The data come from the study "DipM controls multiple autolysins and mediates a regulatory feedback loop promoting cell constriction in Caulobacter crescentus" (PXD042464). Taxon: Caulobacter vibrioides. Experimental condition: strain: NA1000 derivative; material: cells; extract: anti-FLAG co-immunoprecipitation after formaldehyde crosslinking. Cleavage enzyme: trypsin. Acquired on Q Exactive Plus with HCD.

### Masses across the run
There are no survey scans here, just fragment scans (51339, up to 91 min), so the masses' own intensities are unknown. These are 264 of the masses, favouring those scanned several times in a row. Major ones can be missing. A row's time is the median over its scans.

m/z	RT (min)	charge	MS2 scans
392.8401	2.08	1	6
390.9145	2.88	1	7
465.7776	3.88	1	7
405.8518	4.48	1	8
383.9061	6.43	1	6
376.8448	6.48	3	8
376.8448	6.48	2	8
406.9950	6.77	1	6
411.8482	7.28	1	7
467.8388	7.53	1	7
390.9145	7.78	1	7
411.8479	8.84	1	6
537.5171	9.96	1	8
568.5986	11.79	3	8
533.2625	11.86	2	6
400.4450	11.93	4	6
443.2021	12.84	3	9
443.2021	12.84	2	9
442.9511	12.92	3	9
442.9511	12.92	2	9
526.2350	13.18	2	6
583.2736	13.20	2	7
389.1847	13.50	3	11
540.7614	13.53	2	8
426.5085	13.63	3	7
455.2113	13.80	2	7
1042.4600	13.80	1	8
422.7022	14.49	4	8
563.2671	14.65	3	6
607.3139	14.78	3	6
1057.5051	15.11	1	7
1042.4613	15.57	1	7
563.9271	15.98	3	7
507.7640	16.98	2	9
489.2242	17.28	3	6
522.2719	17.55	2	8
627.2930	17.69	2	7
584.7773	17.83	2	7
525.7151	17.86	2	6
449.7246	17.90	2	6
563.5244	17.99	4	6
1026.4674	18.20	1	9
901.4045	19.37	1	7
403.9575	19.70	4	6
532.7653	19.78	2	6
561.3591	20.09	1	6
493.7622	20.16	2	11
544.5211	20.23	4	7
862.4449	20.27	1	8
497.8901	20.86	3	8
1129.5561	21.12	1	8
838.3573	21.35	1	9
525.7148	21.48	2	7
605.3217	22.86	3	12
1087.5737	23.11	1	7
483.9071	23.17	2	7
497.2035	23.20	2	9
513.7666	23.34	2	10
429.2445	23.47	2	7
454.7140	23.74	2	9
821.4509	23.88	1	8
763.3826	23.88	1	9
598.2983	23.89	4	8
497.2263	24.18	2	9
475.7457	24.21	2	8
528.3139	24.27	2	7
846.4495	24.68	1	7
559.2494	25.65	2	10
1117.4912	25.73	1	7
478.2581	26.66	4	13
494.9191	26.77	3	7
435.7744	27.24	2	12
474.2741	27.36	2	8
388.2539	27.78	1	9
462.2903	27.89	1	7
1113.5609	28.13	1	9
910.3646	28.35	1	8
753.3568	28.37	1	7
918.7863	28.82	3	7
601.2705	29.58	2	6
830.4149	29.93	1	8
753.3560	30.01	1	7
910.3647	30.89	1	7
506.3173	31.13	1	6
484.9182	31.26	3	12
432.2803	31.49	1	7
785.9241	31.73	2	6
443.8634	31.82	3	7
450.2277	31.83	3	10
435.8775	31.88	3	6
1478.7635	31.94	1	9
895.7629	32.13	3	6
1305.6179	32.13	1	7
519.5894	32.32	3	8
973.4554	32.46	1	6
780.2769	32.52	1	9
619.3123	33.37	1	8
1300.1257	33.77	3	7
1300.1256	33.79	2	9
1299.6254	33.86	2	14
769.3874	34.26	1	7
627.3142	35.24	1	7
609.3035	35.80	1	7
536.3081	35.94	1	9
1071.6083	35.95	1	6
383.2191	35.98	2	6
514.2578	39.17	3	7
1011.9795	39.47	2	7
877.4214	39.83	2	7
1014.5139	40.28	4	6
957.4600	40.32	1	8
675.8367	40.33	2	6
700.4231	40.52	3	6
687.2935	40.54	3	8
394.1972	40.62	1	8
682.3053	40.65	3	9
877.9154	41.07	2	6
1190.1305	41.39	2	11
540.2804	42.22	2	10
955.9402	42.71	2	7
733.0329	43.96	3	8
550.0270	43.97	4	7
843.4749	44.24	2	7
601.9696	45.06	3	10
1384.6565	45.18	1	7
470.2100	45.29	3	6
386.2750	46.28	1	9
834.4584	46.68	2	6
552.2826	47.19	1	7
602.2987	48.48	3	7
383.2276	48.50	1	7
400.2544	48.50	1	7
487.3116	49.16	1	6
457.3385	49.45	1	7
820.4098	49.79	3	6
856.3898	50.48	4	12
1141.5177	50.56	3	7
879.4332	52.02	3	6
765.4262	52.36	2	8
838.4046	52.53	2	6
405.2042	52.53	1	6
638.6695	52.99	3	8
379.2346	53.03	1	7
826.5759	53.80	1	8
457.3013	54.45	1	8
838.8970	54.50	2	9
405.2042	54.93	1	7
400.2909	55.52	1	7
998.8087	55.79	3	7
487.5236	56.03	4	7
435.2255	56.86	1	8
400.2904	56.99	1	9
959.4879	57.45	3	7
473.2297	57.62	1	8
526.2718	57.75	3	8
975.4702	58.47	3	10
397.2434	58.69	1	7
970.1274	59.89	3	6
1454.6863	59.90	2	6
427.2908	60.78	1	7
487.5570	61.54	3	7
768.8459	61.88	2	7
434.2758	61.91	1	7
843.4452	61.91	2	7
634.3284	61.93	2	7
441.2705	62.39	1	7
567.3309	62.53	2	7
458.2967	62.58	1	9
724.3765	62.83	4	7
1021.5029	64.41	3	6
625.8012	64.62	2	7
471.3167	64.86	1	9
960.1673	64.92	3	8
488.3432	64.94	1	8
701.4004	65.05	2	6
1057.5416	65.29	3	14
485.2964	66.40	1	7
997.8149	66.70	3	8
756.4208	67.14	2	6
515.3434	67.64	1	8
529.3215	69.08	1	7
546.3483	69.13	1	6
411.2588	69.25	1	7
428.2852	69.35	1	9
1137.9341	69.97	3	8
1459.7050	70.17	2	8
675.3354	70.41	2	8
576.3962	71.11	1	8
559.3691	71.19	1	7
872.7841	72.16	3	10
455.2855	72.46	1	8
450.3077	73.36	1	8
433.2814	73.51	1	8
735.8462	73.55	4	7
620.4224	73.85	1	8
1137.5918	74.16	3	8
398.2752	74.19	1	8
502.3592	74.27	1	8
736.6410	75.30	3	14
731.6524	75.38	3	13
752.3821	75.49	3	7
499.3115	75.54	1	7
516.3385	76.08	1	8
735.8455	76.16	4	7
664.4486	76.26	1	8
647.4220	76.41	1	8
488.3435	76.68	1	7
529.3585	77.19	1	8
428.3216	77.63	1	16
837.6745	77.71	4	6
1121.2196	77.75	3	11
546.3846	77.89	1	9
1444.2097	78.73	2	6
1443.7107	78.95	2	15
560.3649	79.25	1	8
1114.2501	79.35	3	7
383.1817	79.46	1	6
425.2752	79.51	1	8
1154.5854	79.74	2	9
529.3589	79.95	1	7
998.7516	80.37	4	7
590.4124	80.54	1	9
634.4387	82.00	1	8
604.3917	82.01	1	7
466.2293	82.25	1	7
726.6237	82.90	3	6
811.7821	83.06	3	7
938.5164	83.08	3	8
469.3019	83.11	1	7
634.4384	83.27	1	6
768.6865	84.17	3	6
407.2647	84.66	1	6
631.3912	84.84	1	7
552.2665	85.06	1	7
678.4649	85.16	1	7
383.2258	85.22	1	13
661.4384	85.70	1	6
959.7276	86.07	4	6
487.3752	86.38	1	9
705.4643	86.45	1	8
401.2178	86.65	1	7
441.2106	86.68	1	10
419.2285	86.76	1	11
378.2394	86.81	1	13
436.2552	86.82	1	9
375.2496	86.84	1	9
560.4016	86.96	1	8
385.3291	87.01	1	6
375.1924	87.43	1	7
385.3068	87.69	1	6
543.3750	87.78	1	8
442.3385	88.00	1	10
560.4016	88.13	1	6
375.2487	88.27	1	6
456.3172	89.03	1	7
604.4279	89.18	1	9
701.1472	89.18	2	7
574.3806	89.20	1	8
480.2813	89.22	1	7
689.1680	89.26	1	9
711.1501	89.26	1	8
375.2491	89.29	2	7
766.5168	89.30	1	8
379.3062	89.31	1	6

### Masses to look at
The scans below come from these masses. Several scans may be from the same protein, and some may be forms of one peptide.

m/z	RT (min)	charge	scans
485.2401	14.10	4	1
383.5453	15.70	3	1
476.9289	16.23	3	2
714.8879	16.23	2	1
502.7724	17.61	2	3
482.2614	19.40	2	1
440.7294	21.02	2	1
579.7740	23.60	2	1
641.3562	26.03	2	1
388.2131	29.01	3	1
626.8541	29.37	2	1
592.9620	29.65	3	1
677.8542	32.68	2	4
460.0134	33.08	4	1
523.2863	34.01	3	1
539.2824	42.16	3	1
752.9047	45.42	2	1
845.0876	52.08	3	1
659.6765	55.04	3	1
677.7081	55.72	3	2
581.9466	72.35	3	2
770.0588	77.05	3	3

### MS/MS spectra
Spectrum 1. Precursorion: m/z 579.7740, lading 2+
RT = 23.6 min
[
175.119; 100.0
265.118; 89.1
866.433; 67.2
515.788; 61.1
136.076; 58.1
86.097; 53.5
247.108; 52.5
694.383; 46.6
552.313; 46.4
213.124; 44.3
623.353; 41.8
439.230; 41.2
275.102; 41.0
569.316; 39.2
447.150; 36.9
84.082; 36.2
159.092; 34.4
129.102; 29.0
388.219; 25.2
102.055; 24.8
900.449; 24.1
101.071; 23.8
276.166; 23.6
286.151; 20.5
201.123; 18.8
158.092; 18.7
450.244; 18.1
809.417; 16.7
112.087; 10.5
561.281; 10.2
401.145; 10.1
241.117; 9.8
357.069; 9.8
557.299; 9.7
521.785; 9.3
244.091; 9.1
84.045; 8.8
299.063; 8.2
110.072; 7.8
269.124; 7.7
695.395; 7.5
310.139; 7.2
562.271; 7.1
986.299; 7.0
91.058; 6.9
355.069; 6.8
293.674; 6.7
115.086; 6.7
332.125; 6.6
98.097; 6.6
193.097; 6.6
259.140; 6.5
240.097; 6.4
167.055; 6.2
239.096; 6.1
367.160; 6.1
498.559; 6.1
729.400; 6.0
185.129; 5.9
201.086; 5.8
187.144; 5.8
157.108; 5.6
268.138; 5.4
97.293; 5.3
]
First choice: EYGDAALYTR (99%)
Protein: Potassium binding protein Kbp (CCNA_02779, A0A0H3C9Z0)
Fragment annotation:
mz,ion
175.12,y1
265.12,a2
866.43,y8
136.08,Y immonium
86.10,L/I immonium
694.38,y6
552.31,y4
623.35,y5
439.23,y3
275.10,b2-H2O
447.15,b4-H2O
102.06,a1
276.17,y2
158.09,y1-NH3
809.42,y7
112.09,R-NH3 immonium
244.09,internal GDA
84.05,E-H2O immonium
332.13,b3-H2O
259.14,y2-NH3
185.13,internal AL
157.11,y1-H2O

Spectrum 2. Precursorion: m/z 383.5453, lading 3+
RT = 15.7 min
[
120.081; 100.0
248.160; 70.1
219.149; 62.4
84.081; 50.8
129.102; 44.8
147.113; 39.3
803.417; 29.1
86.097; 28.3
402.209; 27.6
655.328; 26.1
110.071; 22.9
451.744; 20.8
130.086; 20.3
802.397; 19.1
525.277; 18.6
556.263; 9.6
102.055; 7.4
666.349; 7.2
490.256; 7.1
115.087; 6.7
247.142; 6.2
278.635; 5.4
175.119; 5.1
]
First choice: VFVHRFDTK (99%)
Protein: Amelogenin/CpxP-related protein (CCNA_03997, A0A0H3J1T3)
Fragment annotation:
mz,ion
120.08,F immonium
248.16,y2
219.15,a2
84.08,K-NH3 immonium
129.10,y1-H2O
147.11,y1
803.42,y6
402.21,y6++
110.07,H immonium
451.74,y7++
130.09,y1-NH3
525.28,y8++
556.26,internal HRFD
666.35,y5
247.14,b2

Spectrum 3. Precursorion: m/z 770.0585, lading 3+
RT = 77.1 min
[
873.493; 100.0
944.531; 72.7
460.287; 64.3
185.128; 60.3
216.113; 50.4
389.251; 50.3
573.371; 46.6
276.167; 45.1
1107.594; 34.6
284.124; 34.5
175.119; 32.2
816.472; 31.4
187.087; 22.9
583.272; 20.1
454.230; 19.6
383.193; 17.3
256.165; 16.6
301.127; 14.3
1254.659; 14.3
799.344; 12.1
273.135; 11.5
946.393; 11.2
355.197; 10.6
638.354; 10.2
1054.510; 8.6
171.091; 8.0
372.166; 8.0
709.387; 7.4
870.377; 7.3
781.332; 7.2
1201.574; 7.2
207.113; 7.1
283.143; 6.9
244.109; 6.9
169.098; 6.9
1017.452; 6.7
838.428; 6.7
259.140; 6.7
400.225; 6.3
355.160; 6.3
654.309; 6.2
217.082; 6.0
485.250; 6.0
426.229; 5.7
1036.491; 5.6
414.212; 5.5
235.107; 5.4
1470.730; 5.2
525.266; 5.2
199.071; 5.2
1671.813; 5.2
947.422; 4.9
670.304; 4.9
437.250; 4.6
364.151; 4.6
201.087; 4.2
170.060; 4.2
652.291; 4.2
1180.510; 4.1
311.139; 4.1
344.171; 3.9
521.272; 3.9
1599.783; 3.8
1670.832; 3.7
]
First choice: unidentified

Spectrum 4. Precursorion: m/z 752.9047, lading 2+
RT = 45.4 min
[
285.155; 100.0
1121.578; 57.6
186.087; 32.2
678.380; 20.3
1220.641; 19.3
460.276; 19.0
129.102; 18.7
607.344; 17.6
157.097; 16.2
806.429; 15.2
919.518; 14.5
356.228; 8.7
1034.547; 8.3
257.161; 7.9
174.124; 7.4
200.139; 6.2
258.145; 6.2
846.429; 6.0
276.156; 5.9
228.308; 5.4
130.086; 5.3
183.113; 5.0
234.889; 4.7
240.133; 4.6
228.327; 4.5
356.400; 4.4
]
First choice: VGQVSDIQAFALEK (99%)
Protein: Signal peptide peptidase A (sppA, A0A0H3C8B4)
Fragment annotation:
mz,ion
285.16,b3
1121.58,y10
186.09,internal GQ
678.38,y6
1220.64,y11
460.28,y4
129.10,a2
607.34,y5
157.10,b2
806.43,y7
919.52,y8
1034.55,y9
257.16,a3
258.15,y2-H2O
276.16,y2
130.09,y1-NH3

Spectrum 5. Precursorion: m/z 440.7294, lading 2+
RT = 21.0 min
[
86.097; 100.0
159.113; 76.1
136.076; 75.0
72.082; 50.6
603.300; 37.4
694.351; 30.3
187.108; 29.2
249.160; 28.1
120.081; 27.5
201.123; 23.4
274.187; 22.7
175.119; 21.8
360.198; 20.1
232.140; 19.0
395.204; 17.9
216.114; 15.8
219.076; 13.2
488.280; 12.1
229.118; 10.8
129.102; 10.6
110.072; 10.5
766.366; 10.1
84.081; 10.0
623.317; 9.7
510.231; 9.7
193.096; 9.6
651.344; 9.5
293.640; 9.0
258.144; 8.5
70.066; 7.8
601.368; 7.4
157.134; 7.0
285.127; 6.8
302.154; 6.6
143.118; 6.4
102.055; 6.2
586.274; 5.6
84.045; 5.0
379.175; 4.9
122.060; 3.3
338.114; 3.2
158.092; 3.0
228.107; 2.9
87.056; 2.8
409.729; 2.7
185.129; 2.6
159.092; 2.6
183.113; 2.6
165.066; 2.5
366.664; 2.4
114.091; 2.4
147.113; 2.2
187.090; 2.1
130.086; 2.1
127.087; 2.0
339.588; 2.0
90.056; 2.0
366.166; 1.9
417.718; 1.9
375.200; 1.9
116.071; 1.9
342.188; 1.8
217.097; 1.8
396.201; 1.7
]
First choice: SVALDYGR (99%)
Protein: MoxR-like ATPase (CCNA_00601, A0A0H3C7C5)
Fragment annotation:
mz,ion
86.10,L/I immonium
159.11,a2
136.08,Y immonium
72.08,V immonium
694.35,y6
187.11,b2
201.12,internal LD-CO
175.12,y1
232.14,y2
395.20,y3
229.12,internal LD
623.32,y5
510.23,y4
258.14,b3
157.13,internal AL-CO
158.09,y1-NH3
185.13,internal AL

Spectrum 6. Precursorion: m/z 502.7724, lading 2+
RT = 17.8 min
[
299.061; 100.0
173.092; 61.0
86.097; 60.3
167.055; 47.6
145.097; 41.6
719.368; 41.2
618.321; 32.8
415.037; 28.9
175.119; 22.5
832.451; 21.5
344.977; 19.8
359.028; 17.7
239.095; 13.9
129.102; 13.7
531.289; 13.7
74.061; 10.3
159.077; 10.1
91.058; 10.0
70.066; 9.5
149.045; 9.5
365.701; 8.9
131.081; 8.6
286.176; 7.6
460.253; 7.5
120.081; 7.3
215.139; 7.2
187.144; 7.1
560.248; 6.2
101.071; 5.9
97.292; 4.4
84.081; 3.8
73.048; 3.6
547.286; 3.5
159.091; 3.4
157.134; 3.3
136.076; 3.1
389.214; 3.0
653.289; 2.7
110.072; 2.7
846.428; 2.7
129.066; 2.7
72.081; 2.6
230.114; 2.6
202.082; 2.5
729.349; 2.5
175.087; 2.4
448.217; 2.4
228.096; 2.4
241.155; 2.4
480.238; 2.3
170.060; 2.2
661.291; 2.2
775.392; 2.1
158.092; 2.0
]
First choice: TALTSAAVDR (99%)
Protein: Signal peptide peptidase A (sppA, A0A0H3C8B4)
Fragment annotation:
mz,ion
173.09,b2
86.10,L/I immonium
145.10,a2
719.37,y7
618.32,y6
175.12,y1
832.45,y8
531.29,y5
74.06,a1
159.08,internal SA
131.08,internal SA-CO
286.18,b3
460.25,y4
215.14,internal LT
187.14,internal LT-CO
389.21,y3
72.08,V immonium
230.11,internal SAA
158.09,y1-NH3

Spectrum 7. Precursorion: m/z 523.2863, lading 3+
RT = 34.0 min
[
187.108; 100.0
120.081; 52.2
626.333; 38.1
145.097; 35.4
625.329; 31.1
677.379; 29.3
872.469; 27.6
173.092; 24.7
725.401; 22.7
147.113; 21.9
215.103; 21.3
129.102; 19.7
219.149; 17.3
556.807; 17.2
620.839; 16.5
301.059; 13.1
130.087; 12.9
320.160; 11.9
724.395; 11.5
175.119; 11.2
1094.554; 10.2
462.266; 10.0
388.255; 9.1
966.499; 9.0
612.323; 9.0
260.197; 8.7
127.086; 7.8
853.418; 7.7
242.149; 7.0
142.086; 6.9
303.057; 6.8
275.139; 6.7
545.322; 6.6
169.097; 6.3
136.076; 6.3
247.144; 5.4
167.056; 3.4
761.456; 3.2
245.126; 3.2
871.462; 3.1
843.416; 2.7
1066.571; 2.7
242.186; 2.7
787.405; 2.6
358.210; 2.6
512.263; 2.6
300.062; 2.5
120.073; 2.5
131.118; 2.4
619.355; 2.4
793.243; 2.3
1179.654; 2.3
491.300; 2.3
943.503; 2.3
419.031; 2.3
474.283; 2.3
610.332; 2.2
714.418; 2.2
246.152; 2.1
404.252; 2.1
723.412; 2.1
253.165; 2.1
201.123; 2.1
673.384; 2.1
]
First choice: DVLQLRPDQDGALK (99%)
Protein: Amelogenin/CpxP-related protein (CCNA_03997, A0A0H3J1T3)
Fragment annotation:
mz,ion
187.11,a2
677.38,y12++
147.11,y1
215.10,b2
129.10,y1-H2O
556.81,y10++
620.84,y11++
130.09,y1-NH3
388.26,y4
612.32,y11-NH3++
260.20,y2
242.15,internal GAL
843.42,y8
242.19,y2-H2O

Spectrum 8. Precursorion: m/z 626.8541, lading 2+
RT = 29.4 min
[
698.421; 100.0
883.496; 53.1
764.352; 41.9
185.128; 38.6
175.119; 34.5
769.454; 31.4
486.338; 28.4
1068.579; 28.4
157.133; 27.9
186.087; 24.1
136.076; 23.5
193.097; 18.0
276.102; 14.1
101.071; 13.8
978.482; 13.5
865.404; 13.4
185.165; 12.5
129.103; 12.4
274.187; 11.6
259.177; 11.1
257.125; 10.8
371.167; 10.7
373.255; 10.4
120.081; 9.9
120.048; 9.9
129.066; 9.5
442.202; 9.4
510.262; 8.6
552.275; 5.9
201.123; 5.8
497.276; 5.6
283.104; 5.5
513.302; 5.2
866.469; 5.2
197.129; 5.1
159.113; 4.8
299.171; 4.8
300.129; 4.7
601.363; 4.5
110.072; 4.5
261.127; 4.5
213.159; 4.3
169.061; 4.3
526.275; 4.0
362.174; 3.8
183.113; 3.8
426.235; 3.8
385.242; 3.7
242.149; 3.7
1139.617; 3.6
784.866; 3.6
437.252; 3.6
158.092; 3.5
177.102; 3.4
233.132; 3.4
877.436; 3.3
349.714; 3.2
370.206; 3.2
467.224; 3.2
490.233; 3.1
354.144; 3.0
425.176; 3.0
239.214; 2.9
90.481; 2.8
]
First choice: IAGQNAPDLVVR (99%)
Protein: Multimodular transpeptidase-transglycosylase PbpC (pbpC, A0A0H3CES2)
Fragment annotation:
mz,ion
698.42,y6
883.50,y8
185.13,b2
175.12,y1
769.45,y7
486.34,y4
1068.58,y10
157.13,a2
186.09,internal GQ
101.07,Q immonium
185.17,internal LV-CO
274.19,y2
257.13,internal AGQ
371.17,internal AGQN
373.26,y3
129.07,internal AG
497.28,y9-H2O++
866.47,y8-NH3
300.13,internal GQN
601.36,y5
213.16,internal LV
526.28,y10-NH3++
242.15,b3
1139.62,y11
158.09,y1-NH3
349.71,y6++
370.21,b4
467.22,b5-NH3

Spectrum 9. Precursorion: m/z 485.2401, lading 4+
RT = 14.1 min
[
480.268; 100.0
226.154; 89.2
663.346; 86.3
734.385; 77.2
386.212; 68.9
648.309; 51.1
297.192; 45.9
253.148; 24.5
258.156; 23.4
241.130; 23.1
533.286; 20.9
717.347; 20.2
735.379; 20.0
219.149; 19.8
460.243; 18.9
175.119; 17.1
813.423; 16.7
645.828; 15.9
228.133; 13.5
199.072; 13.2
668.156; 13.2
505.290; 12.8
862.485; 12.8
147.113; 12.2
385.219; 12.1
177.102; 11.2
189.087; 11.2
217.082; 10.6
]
First choice: TRQFDSEDPKAPYQQK (99%)
Protein: Potassium binding protein Kbp (CCNA_02779, A0A0H3C9Z0)
Fragment annotation:
mz,ion
480.27,y8++
226.15,internal PK
663.35,y5
734.39,y6
386.21,b3
648.31,b5
297.19,internal PKA
258.16,b2
241.13,b2-NH3
533.29,b4
717.35,y6-NH3
645.83,y11++
199.07,internal SE-H2O
505.29,a4
862.49,y7
147.11,y1
385.22,y3-H2O
189.09,internal SE-CO
217.08,internal SE

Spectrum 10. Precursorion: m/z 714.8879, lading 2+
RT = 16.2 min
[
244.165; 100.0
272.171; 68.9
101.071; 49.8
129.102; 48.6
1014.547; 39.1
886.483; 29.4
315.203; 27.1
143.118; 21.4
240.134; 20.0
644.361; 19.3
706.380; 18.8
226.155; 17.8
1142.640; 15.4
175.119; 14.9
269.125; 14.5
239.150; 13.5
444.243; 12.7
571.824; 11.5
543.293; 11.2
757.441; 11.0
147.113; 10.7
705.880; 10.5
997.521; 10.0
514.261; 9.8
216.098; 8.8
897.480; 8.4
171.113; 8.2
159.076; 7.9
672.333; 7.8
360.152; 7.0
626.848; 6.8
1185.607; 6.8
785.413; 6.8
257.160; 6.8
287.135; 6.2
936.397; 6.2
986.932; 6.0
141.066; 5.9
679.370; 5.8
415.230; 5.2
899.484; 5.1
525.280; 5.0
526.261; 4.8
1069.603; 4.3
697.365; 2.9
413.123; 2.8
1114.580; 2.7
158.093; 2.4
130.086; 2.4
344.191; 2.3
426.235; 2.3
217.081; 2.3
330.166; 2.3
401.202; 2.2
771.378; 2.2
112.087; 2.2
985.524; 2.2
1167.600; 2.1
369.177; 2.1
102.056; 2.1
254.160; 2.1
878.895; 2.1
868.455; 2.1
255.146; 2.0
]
First choice: ASQKQEITVEAPK (99%)
Protein: Sec-independent protein translocase protein TatB (tatB, B8GX56)
Fragment annotation:
mz,ion
244.17,y2
101.07,Q immonium
129.10,y1-H2O
1014.55,y9
886.48,y8
315.20,y3
644.36,y6
706.38,precursor-NH3++
226.16,y2-H2O
1142.64,y10
269.13,b3-H2O
444.24,y4
571.82,y10++
543.29,b5
757.44,y7
147.11,y1
705.88,precursor-H2O++
997.52,y9-NH3
514.26,internal QKQE
216.10,internal SQ
159.08,b2
672.33,b6
626.85,y11-H2O++
1185.61,b11
785.41,b7
257.16,internal QK
287.14,b3
141.07,b2-H2O
679.37,y12++
415.23,b4
525.28,b5-H2O
526.26,b5-NH3
1114.58,b10
130.09,y1-NH3
344.19,internal SQK
426.24,y4-H2O
330.17,internal TVE
401.20,internal TVEA
985.52,b9
1167.60,b11-H2O
102.06,E immonium
868.46,b8-H2O

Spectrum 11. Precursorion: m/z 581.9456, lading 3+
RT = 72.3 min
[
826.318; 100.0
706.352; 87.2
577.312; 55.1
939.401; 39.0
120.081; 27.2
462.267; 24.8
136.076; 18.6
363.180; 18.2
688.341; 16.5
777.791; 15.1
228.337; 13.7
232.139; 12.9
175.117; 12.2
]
First choice: HEESVEDLVETLMGR (99%)
Protein: DNA topoisomerase 4 subunit B (parE, O54479)
Fragment annotation:
mz,ion
826.32,b7
706.35,y6
577.31,y5
939.40,b8
363.18,y3
688.34,y6-H2O
232.14,y2
175.12,y1

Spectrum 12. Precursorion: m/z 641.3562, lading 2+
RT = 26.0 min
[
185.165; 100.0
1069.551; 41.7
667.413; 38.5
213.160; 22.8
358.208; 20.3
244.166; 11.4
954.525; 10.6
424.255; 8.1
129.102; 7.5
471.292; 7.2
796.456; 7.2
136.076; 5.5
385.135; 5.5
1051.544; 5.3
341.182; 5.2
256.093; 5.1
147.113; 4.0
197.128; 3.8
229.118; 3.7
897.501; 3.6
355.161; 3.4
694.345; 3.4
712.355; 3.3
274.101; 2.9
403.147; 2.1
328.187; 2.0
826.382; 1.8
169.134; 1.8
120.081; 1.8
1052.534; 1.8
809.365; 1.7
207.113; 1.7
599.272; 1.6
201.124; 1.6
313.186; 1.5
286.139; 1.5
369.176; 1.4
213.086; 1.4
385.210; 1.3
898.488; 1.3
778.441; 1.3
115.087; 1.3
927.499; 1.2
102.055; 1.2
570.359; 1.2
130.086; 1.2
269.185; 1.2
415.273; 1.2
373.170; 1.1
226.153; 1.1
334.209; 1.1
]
First choice: VIDGTEPVINPK (99%)
Protein: DNA-binding transcriptional regulator NtrC (ntrC, A0A0H3C8A1)
Fragment annotation:
mz,ion
185.17,a2
1069.55,y10
667.41,y6
213.16,b2
358.21,y3
244.17,y2
954.53,y9
424.26,internal PVIN
129.10,y1-H2O
471.29,y4
796.46,y7
1051.54,y10-H2O
341.18,y3-NH3
256.09,internal DGT-H2O
147.11,y1
197.13,internal PV
229.12,internal ID
897.50,y8
694.35,b7-H2O
712.36,b7
274.10,internal DGT
403.15,internal DGTE
328.19,b3
169.13,internal PV-CO
1052.53,y10-NH3
201.12,internal ID-CO
286.14,internal IDG
385.21,b4
778.44,y7-H2O
102.06,E immonium
570.36,y5
130.09,y1-NH3
226.15,y2-H2O
334.21,y6++

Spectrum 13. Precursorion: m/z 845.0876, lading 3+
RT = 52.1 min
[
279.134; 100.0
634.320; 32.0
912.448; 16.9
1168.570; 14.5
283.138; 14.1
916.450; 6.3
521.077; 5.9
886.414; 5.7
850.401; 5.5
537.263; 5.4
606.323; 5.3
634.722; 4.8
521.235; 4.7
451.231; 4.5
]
First choice: AASELETTTPVAPAPGQPPPDNLPY (60%); another sequence or form (40%)
Protein: Multimodular transpeptidase-transglycosylase PbpC (pbpC, A0A0H3CES2), if the peptide is right
Fragment annotation:
mz,ion
279.13,y2
634.32,internal PPPDNL
912.45,y8
283.14,internal PGQ
886.41,b9-H2O
537.26,internal PPDNL
521.24,internal PPPDN
451.23,internal PAPGQ

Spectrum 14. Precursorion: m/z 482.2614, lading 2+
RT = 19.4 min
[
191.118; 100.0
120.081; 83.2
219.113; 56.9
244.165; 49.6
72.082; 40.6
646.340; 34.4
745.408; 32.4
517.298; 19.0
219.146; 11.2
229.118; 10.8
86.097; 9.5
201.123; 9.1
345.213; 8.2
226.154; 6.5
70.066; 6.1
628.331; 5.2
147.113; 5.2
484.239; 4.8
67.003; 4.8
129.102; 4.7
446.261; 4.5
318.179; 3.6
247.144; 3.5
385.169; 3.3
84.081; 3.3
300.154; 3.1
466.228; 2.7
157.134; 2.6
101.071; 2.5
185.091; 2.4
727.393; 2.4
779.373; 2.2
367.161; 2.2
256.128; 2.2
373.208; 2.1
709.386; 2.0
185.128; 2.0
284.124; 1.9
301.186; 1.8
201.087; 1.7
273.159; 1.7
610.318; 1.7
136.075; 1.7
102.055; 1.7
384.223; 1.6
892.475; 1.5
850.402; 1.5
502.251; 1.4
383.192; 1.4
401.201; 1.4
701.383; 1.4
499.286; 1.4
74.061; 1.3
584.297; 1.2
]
First choice: AFVEATTPK (99%)
Protein: Amelogenin/CpxP-related protein (CCNA_03997, A0A0H3J1T3)
Fragment annotation:
mz,ion
191.12,a2
120.08,F immonium
219.11,b2
244.17,y2
72.08,V immonium
646.34,y6
745.41,y7
517.30,y5
229.12,internal VE
201.12,internal VE-CO
345.21,y3
226.15,y2-H2O
70.07,P immonium
628.33,y6-H2O
147.11,y1
129.10,y1-H2O
446.26,y4
318.18,b3
247.14,internal FV
84.08,K-NH3 immonium
300.15,internal VEA
727.39,y7-H2O
373.21,y7++
201.09,internal EA
102.06,E immonium
892.48,y8
401.20,internal VEAT
499.29,y5-H2O
74.06,T immonium

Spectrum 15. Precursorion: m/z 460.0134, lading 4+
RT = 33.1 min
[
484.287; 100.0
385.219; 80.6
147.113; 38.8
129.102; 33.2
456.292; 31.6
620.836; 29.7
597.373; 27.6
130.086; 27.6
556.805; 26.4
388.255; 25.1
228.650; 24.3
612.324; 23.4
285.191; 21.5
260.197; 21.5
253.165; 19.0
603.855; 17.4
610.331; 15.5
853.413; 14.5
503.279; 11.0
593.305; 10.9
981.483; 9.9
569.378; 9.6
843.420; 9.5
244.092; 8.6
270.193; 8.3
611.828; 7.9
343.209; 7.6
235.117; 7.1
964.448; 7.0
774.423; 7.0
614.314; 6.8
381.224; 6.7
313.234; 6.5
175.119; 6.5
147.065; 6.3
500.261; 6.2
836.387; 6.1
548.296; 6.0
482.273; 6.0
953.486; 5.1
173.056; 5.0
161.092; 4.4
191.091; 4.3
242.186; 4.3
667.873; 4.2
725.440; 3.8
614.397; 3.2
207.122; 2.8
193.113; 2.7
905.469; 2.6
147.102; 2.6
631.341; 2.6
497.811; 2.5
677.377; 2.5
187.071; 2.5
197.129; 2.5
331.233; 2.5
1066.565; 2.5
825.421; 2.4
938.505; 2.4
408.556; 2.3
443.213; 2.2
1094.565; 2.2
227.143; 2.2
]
Relative to scan 7, the neutral mass is about 269.19 Da heavier. Recurring here: that scan's y1, y2, y4, y8, y10++, y11++ and y12++. Moved by the same mass: scan 7's b2 to 484.29 (b4 here).
First choice: LRDVLQLRPDQDGALK (99%)
Protein: Amelogenin/CpxP-related protein (CCNA_03997, A0A0H3J1T3)
Fragment annotation:
mz,ion
484.29,b4
385.22,b3
147.11,y1
129.10,y1-H2O
456.29,a4
620.84,y11++
597.37,b5
130.09,y1-NH3
556.81,y10++
388.26,y4
612.32,y11-NH3++
260.20,y2
253.17,b2-NH3
603.86,b10++
503.28,y5
569.38,a5
843.42,y8
244.09,internal DQ
270.19,b2
611.83,y11-H2O++
614.31,y6-NH3
500.26,y9++
548.30,y10-NH3++
482.27,internal LRPD
173.06,internal DG
242.19,y2-H2O
667.87,b11++
193.11,b3++
631.34,y6
497.81,b8++
677.38,y12++
331.23,y3

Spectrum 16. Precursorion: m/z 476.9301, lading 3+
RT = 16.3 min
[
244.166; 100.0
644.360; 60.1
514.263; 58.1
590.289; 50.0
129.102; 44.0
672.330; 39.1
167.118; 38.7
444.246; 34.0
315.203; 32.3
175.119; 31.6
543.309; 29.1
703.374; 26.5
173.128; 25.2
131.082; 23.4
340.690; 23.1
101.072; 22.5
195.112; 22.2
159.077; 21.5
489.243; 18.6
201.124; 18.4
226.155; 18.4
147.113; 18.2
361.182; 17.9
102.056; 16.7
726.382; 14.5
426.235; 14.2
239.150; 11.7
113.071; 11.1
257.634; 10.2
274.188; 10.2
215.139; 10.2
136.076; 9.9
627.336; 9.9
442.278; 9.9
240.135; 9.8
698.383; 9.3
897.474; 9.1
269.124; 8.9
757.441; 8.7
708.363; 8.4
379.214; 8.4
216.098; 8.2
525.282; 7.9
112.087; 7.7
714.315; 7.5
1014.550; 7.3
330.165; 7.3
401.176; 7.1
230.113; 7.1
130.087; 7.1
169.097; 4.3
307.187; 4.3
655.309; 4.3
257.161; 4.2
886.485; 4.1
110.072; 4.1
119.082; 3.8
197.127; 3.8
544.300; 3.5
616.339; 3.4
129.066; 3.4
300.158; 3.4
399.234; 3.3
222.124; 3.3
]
The same neutral mass as scan 10, in a different charge state and at about the same time. Recurring here: scan 10's y1, y2, y3, y4, y6, y7, y8 and y9.
First choice: ASQKQEITVEAPK (99%)
Protein: Sec-independent protein translocase protein TatB (tatB, B8GX56)
Fragment annotation:
mz,ion
244.17,y2
644.36,y6
514.26,internal QKQE
129.10,y1-H2O
672.33,b6
444.25,y4
315.20,y3
543.31,y5
131.08,a2
101.07,Q immonium
159.08,b2
226.16,y2-H2O
147.11,y1
102.06,E immonium
426.24,y4-H2O
627.34,y6-NH3
269.12,b3-H2O
757.44,y7
525.28,b5-H2O
1014.55,y9
330.17,internal TVE
130.09,y1-NH3
655.31,b6-NH3
886.49,y8
300.16,internal VEA

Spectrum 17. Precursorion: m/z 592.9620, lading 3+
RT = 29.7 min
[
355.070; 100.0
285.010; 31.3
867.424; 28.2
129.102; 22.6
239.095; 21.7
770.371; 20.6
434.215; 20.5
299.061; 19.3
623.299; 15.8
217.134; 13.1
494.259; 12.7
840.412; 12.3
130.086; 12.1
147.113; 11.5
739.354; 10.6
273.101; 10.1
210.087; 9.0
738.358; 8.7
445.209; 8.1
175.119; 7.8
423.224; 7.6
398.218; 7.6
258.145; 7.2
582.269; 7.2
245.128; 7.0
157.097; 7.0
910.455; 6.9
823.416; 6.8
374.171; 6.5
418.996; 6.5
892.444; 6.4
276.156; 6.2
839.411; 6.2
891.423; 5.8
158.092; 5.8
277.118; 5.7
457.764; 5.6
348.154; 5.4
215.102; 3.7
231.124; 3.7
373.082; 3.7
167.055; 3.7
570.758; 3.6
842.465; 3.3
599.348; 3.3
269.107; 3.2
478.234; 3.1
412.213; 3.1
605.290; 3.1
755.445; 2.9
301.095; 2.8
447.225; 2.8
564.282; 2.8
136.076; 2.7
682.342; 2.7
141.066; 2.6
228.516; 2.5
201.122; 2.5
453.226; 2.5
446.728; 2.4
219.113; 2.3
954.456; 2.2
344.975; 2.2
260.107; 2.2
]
First choice: IKHMQGGASPFEAFEK (99%)
Protein: Signal peptide peptidase A (sppA, A0A0H3C8B4)
Fragment annotation:
mz,ion
867.42,y7
129.10,y1-H2O
770.37,y6
434.22,y7++
623.30,y5
494.26,y4
130.09,y1-NH3
147.11,y1
445.21,internal PFEA
423.22,y3
258.15,y2-H2O
910.46,b9
823.42,b8
374.17,internal PFE
892.44,b9-H2O
276.16,y2
348.15,internal FEA
412.21,b8++
605.29,y5-H2O
446.73,b9-H2O++
954.46,y8

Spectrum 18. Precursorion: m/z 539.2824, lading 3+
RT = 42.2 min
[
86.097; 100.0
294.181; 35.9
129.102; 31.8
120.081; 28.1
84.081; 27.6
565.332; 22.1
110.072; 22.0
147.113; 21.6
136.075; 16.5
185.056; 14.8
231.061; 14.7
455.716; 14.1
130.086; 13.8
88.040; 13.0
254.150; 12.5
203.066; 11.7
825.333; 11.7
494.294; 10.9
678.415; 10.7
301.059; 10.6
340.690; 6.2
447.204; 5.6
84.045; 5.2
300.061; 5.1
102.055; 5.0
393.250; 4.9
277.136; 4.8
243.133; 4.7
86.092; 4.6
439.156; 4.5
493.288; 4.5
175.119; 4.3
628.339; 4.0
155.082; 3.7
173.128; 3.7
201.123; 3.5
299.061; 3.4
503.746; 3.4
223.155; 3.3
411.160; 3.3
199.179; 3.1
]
First choice: DDAHKEELLATVFK (99%)
Protein: DNA topoisomerase 4 subunit B (parE, O54479)
Fragment annotation:
mz,ion
86.10,L/I immonium
294.18,y2
129.10,y1-H2O
120.08,F immonium
84.08,K-NH3 immonium
565.33,y5
110.07,H immonium
147.11,y1
231.06,b2
130.09,y1-NH3
88.04,a1
203.07,a2
825.33,b7
494.29,y4
678.42,y6
84.05,E-H2O immonium
102.06,E immonium
393.25,y3
243.13,internal EL
439.16,b4
173.13,internal TV-CO
201.12,internal TV
411.16,a4

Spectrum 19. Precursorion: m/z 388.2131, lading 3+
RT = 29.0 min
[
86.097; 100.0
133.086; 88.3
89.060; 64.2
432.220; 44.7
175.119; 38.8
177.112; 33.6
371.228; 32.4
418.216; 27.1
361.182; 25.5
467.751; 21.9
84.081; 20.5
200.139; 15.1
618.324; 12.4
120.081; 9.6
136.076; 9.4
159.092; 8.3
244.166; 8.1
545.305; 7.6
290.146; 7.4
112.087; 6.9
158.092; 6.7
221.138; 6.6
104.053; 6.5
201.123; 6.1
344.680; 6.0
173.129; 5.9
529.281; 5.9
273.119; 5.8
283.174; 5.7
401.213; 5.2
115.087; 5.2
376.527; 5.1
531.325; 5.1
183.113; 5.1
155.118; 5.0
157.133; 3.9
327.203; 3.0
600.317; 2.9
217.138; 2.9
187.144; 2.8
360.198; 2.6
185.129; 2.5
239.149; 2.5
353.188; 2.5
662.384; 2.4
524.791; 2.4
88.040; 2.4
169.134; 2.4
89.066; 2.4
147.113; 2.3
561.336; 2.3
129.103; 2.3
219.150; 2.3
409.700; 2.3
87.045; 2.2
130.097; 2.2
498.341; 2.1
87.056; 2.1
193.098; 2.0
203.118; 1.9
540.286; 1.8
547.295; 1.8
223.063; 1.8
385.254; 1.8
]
First choice: KSLMSALAADR (99%)
Protein: Potassium binding protein Kbp (CCNA_02779, A0A0H3C9Z0)
Fragment annotation:
mz,ion
86.10,L/I immonium
432.22,y4
175.12,y1
361.18,y3
84.08,K-NH3 immonium
618.32,b6
545.31,y5
290.15,y2
112.09,R-NH3 immonium
158.09,y1-NH3
104.05,M immonium
529.28,b5-H2O
273.12,y2-NH3
327.20,internal ALAA
600.32,b6-H2O
88.04,D immonium
547.30,b5

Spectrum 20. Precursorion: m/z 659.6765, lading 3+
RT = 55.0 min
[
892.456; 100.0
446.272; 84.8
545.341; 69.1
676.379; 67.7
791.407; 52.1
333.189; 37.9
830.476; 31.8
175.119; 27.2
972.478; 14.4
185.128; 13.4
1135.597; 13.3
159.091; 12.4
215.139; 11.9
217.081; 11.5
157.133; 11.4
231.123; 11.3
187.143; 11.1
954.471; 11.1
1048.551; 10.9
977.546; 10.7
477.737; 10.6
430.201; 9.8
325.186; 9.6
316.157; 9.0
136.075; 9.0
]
First choice: KHEFLDTTLTDMVLSAR (99%)
Protein: Potassium binding protein Kbp (CCNA_02779, A0A0H3C9Z0)
Fragment annotation:
mz,ion
892.46,y8
446.27,y4
545.34,y5
676.38,y6
791.41,y7
333.19,y3
175.12,y1
972.48,b8
215.14,internal TL
217.08,internal DT
187.14,internal TL-CO
954.47,b8-H2O
477.74,b8-H2O++

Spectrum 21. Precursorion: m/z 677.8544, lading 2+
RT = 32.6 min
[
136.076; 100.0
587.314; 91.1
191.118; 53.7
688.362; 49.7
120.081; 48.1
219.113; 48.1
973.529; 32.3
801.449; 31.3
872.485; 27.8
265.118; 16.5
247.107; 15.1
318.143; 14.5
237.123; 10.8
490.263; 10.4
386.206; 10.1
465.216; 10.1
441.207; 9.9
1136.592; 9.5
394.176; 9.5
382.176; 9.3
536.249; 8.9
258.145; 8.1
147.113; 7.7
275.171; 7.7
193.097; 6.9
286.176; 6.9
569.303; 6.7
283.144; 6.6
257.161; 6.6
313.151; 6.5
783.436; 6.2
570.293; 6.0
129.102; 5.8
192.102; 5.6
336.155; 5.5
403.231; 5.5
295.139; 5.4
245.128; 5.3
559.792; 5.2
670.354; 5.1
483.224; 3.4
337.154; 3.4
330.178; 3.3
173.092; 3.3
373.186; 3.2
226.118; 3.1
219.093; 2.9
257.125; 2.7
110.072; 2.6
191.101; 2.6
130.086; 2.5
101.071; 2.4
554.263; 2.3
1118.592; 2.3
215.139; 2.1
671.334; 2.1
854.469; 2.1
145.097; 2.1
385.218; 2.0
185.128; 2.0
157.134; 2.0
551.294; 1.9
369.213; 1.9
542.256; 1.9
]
First choice: AFYTALTPSQQK (99%)
Protein: Amelogenin/CpxP-related protein (CCNA_03997, A0A0H3J1T3)
Fragment annotation:
mz,ion
136.08,Y immonium
587.31,y5
191.12,a2
688.36,y6
120.08,F immonium
219.11,b2
973.53,y9
801.45,y7
872.49,y8
265.12,internal YT
247.11,internal YT-H2O
318.14,internal YTA-H2O
237.12,internal YT-CO
490.26,y4
386.21,y3-NH3
465.22,b4-H2O
441.21,internal PSQQ
1136.59,y10
382.18,b3
536.25,b5-H2O
258.15,y2-NH3
147.11,y1
275.17,y2
286.18,internal TAL
569.30,y5-H2O
257.16,y2-H2O
313.15,internal PSQ
783.44,y7-H2O
570.29,y5-NH3
129.10,y1-H2O
336.16,internal YTA
403.23,y3
295.14,internal PSQ-H2O
559.79,y10-H2O++
670.35,y6-H2O
483.22,b4
173.09,internal TA
257.13,internal QQ
130.09,y1-NH3
101.07,Q immonium
554.26,b5
1118.59,y10-H2O
215.14,internal LT
671.33,y6-NH3
854.47,y8-H2O
145.10,internal TA-CO
385.22,y3-H2O
185.13,internal AL
157.13,internal AL-CO

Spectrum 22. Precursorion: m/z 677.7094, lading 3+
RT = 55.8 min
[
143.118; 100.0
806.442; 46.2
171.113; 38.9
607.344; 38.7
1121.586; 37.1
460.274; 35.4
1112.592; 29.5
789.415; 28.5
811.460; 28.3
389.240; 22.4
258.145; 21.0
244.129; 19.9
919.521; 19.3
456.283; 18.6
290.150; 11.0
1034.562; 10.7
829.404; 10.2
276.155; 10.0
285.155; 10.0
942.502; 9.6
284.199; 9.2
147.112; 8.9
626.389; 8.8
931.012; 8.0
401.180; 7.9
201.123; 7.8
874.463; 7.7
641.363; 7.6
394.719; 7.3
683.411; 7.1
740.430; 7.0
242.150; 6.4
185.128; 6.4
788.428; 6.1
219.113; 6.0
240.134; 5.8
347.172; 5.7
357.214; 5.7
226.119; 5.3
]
Compared with scan 4, this peptide measures about 526.31 Da heavier. Shared peaks include that scan's y2, y4, y5, y7, y8, y9 and y10. Moved by the same mass: that scan's b2 to 683.41 (b7 here), b3 to 811.46 (b8 here).
First choice: GLIDKVGQVSDIQAFALEK (99%)
Protein: Signal peptide peptidase A (sppA, A0A0H3C8B4)
Fragment annotation:
mz,ion
143.12,a2
806.44,y7
171.11,b2
607.34,y5
1121.59,y10
460.27,y4
1112.59,b11
789.42,y7-NH3
811.46,b8
389.24,y3
258.15,y2-H2O
244.13,internal DK
919.52,y8
456.28,internal IDKV
290.15,internal AFA
1034.56,y9
276.16,y2
285.16,internal VGQ
284.20,b3
147.11,y1
626.39,b6
931.01,y17++
874.46,y16++
394.72,y7-H2O++
683.41,b7
242.15,internal IQ
185.13,internal AL
788.43,y7-H2O
219.11,internal AF
347.17,internal QAF
357.21,internal IDK

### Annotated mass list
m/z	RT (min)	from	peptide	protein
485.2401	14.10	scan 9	TRQFDSEDPKAPYQQK	Potassium binding protein Kbp (A0A0H3C9Z0)
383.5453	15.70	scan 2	VFVHRFDTK	Amelogenin/CpxP-related protein (A0A0H3J1T3)
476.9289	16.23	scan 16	ASQKQEITVEAPK	tatB
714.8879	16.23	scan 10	ASQKQEITVEAPK	tatB
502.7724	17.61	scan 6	TALTSAAVDR	sppA
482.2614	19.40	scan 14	AFVEATTPK	Amelogenin/CpxP-related protein (A0A0H3J1T3)
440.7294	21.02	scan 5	SVALDYGR	MoxR-like ATPase (A0A0H3C7C5)
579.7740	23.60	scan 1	EYGDAALYTR	Potassium binding protein Kbp (A0A0H3C9Z0)
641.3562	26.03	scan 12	VIDGTEPVINPK	ntrC
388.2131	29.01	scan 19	KSLMSALAADR	Potassium binding protein Kbp (A0A0H3C9Z0)
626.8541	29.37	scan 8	IAGQNAPDLVVR	pbpC
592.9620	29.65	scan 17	IKHMQGGASPFEAFEK	sppA
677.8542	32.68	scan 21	AFYTALTPSQQK	Amelogenin/CpxP-related protein (A0A0H3J1T3)
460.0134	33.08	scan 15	LRDVLQLRPDQDGALK	Amelogenin/CpxP-related protein (A0A0H3J1T3)
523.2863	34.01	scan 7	DVLQLRPDQDGALK	Amelogenin/CpxP-related protein (A0A0H3J1T3)
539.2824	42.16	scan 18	DDAHKEELLATVFK	parE
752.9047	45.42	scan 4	VGQVSDIQAFALEK	sppA
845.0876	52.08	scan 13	AASELETTTPVAPAPGQPPPDNLPY (uncertain)	pbpC, if the peptide is right
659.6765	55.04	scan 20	KHEFLDTTLTDMVLSAR	Potassium binding protein Kbp (A0A0H3C9Z0)
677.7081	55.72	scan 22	GLIDKVGQVSDIQAFALEK	sppA
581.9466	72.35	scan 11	HEESVEDLVETLMGR	parE
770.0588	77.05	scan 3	unknown	-

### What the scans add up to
- Scans 1, 9, 19 and 20: 4 peptides of Potassium binding protein Kbp (CCNA_02779, A0A0H3C9Z0). These scans cover residues 205-221, 247-262, 326-336 and 413-422 of its 454 residues.
- Scans 2, 7, 14, 15 and 21: 5 peptides of Amelogenin/CpxP-related protein (CCNA_03997, A0A0H3J1T3). These scans cover residues 86-110, 164-175 and 193-201 of its 220 residues.
- Scans 4, 6, 17 and 22: 4 peptides of Signal peptide peptidase A (sppA, A0A0H3C8B4). These scans cover residues 218-227, 252-270 and 527-542 of its 594 residues.
- Scans 11 and 18: 2 peptides of DNA topoisomerase 4 subunit B (parE, O54479). These scans cover residues 606-619 and 659-673 of its 695 residues.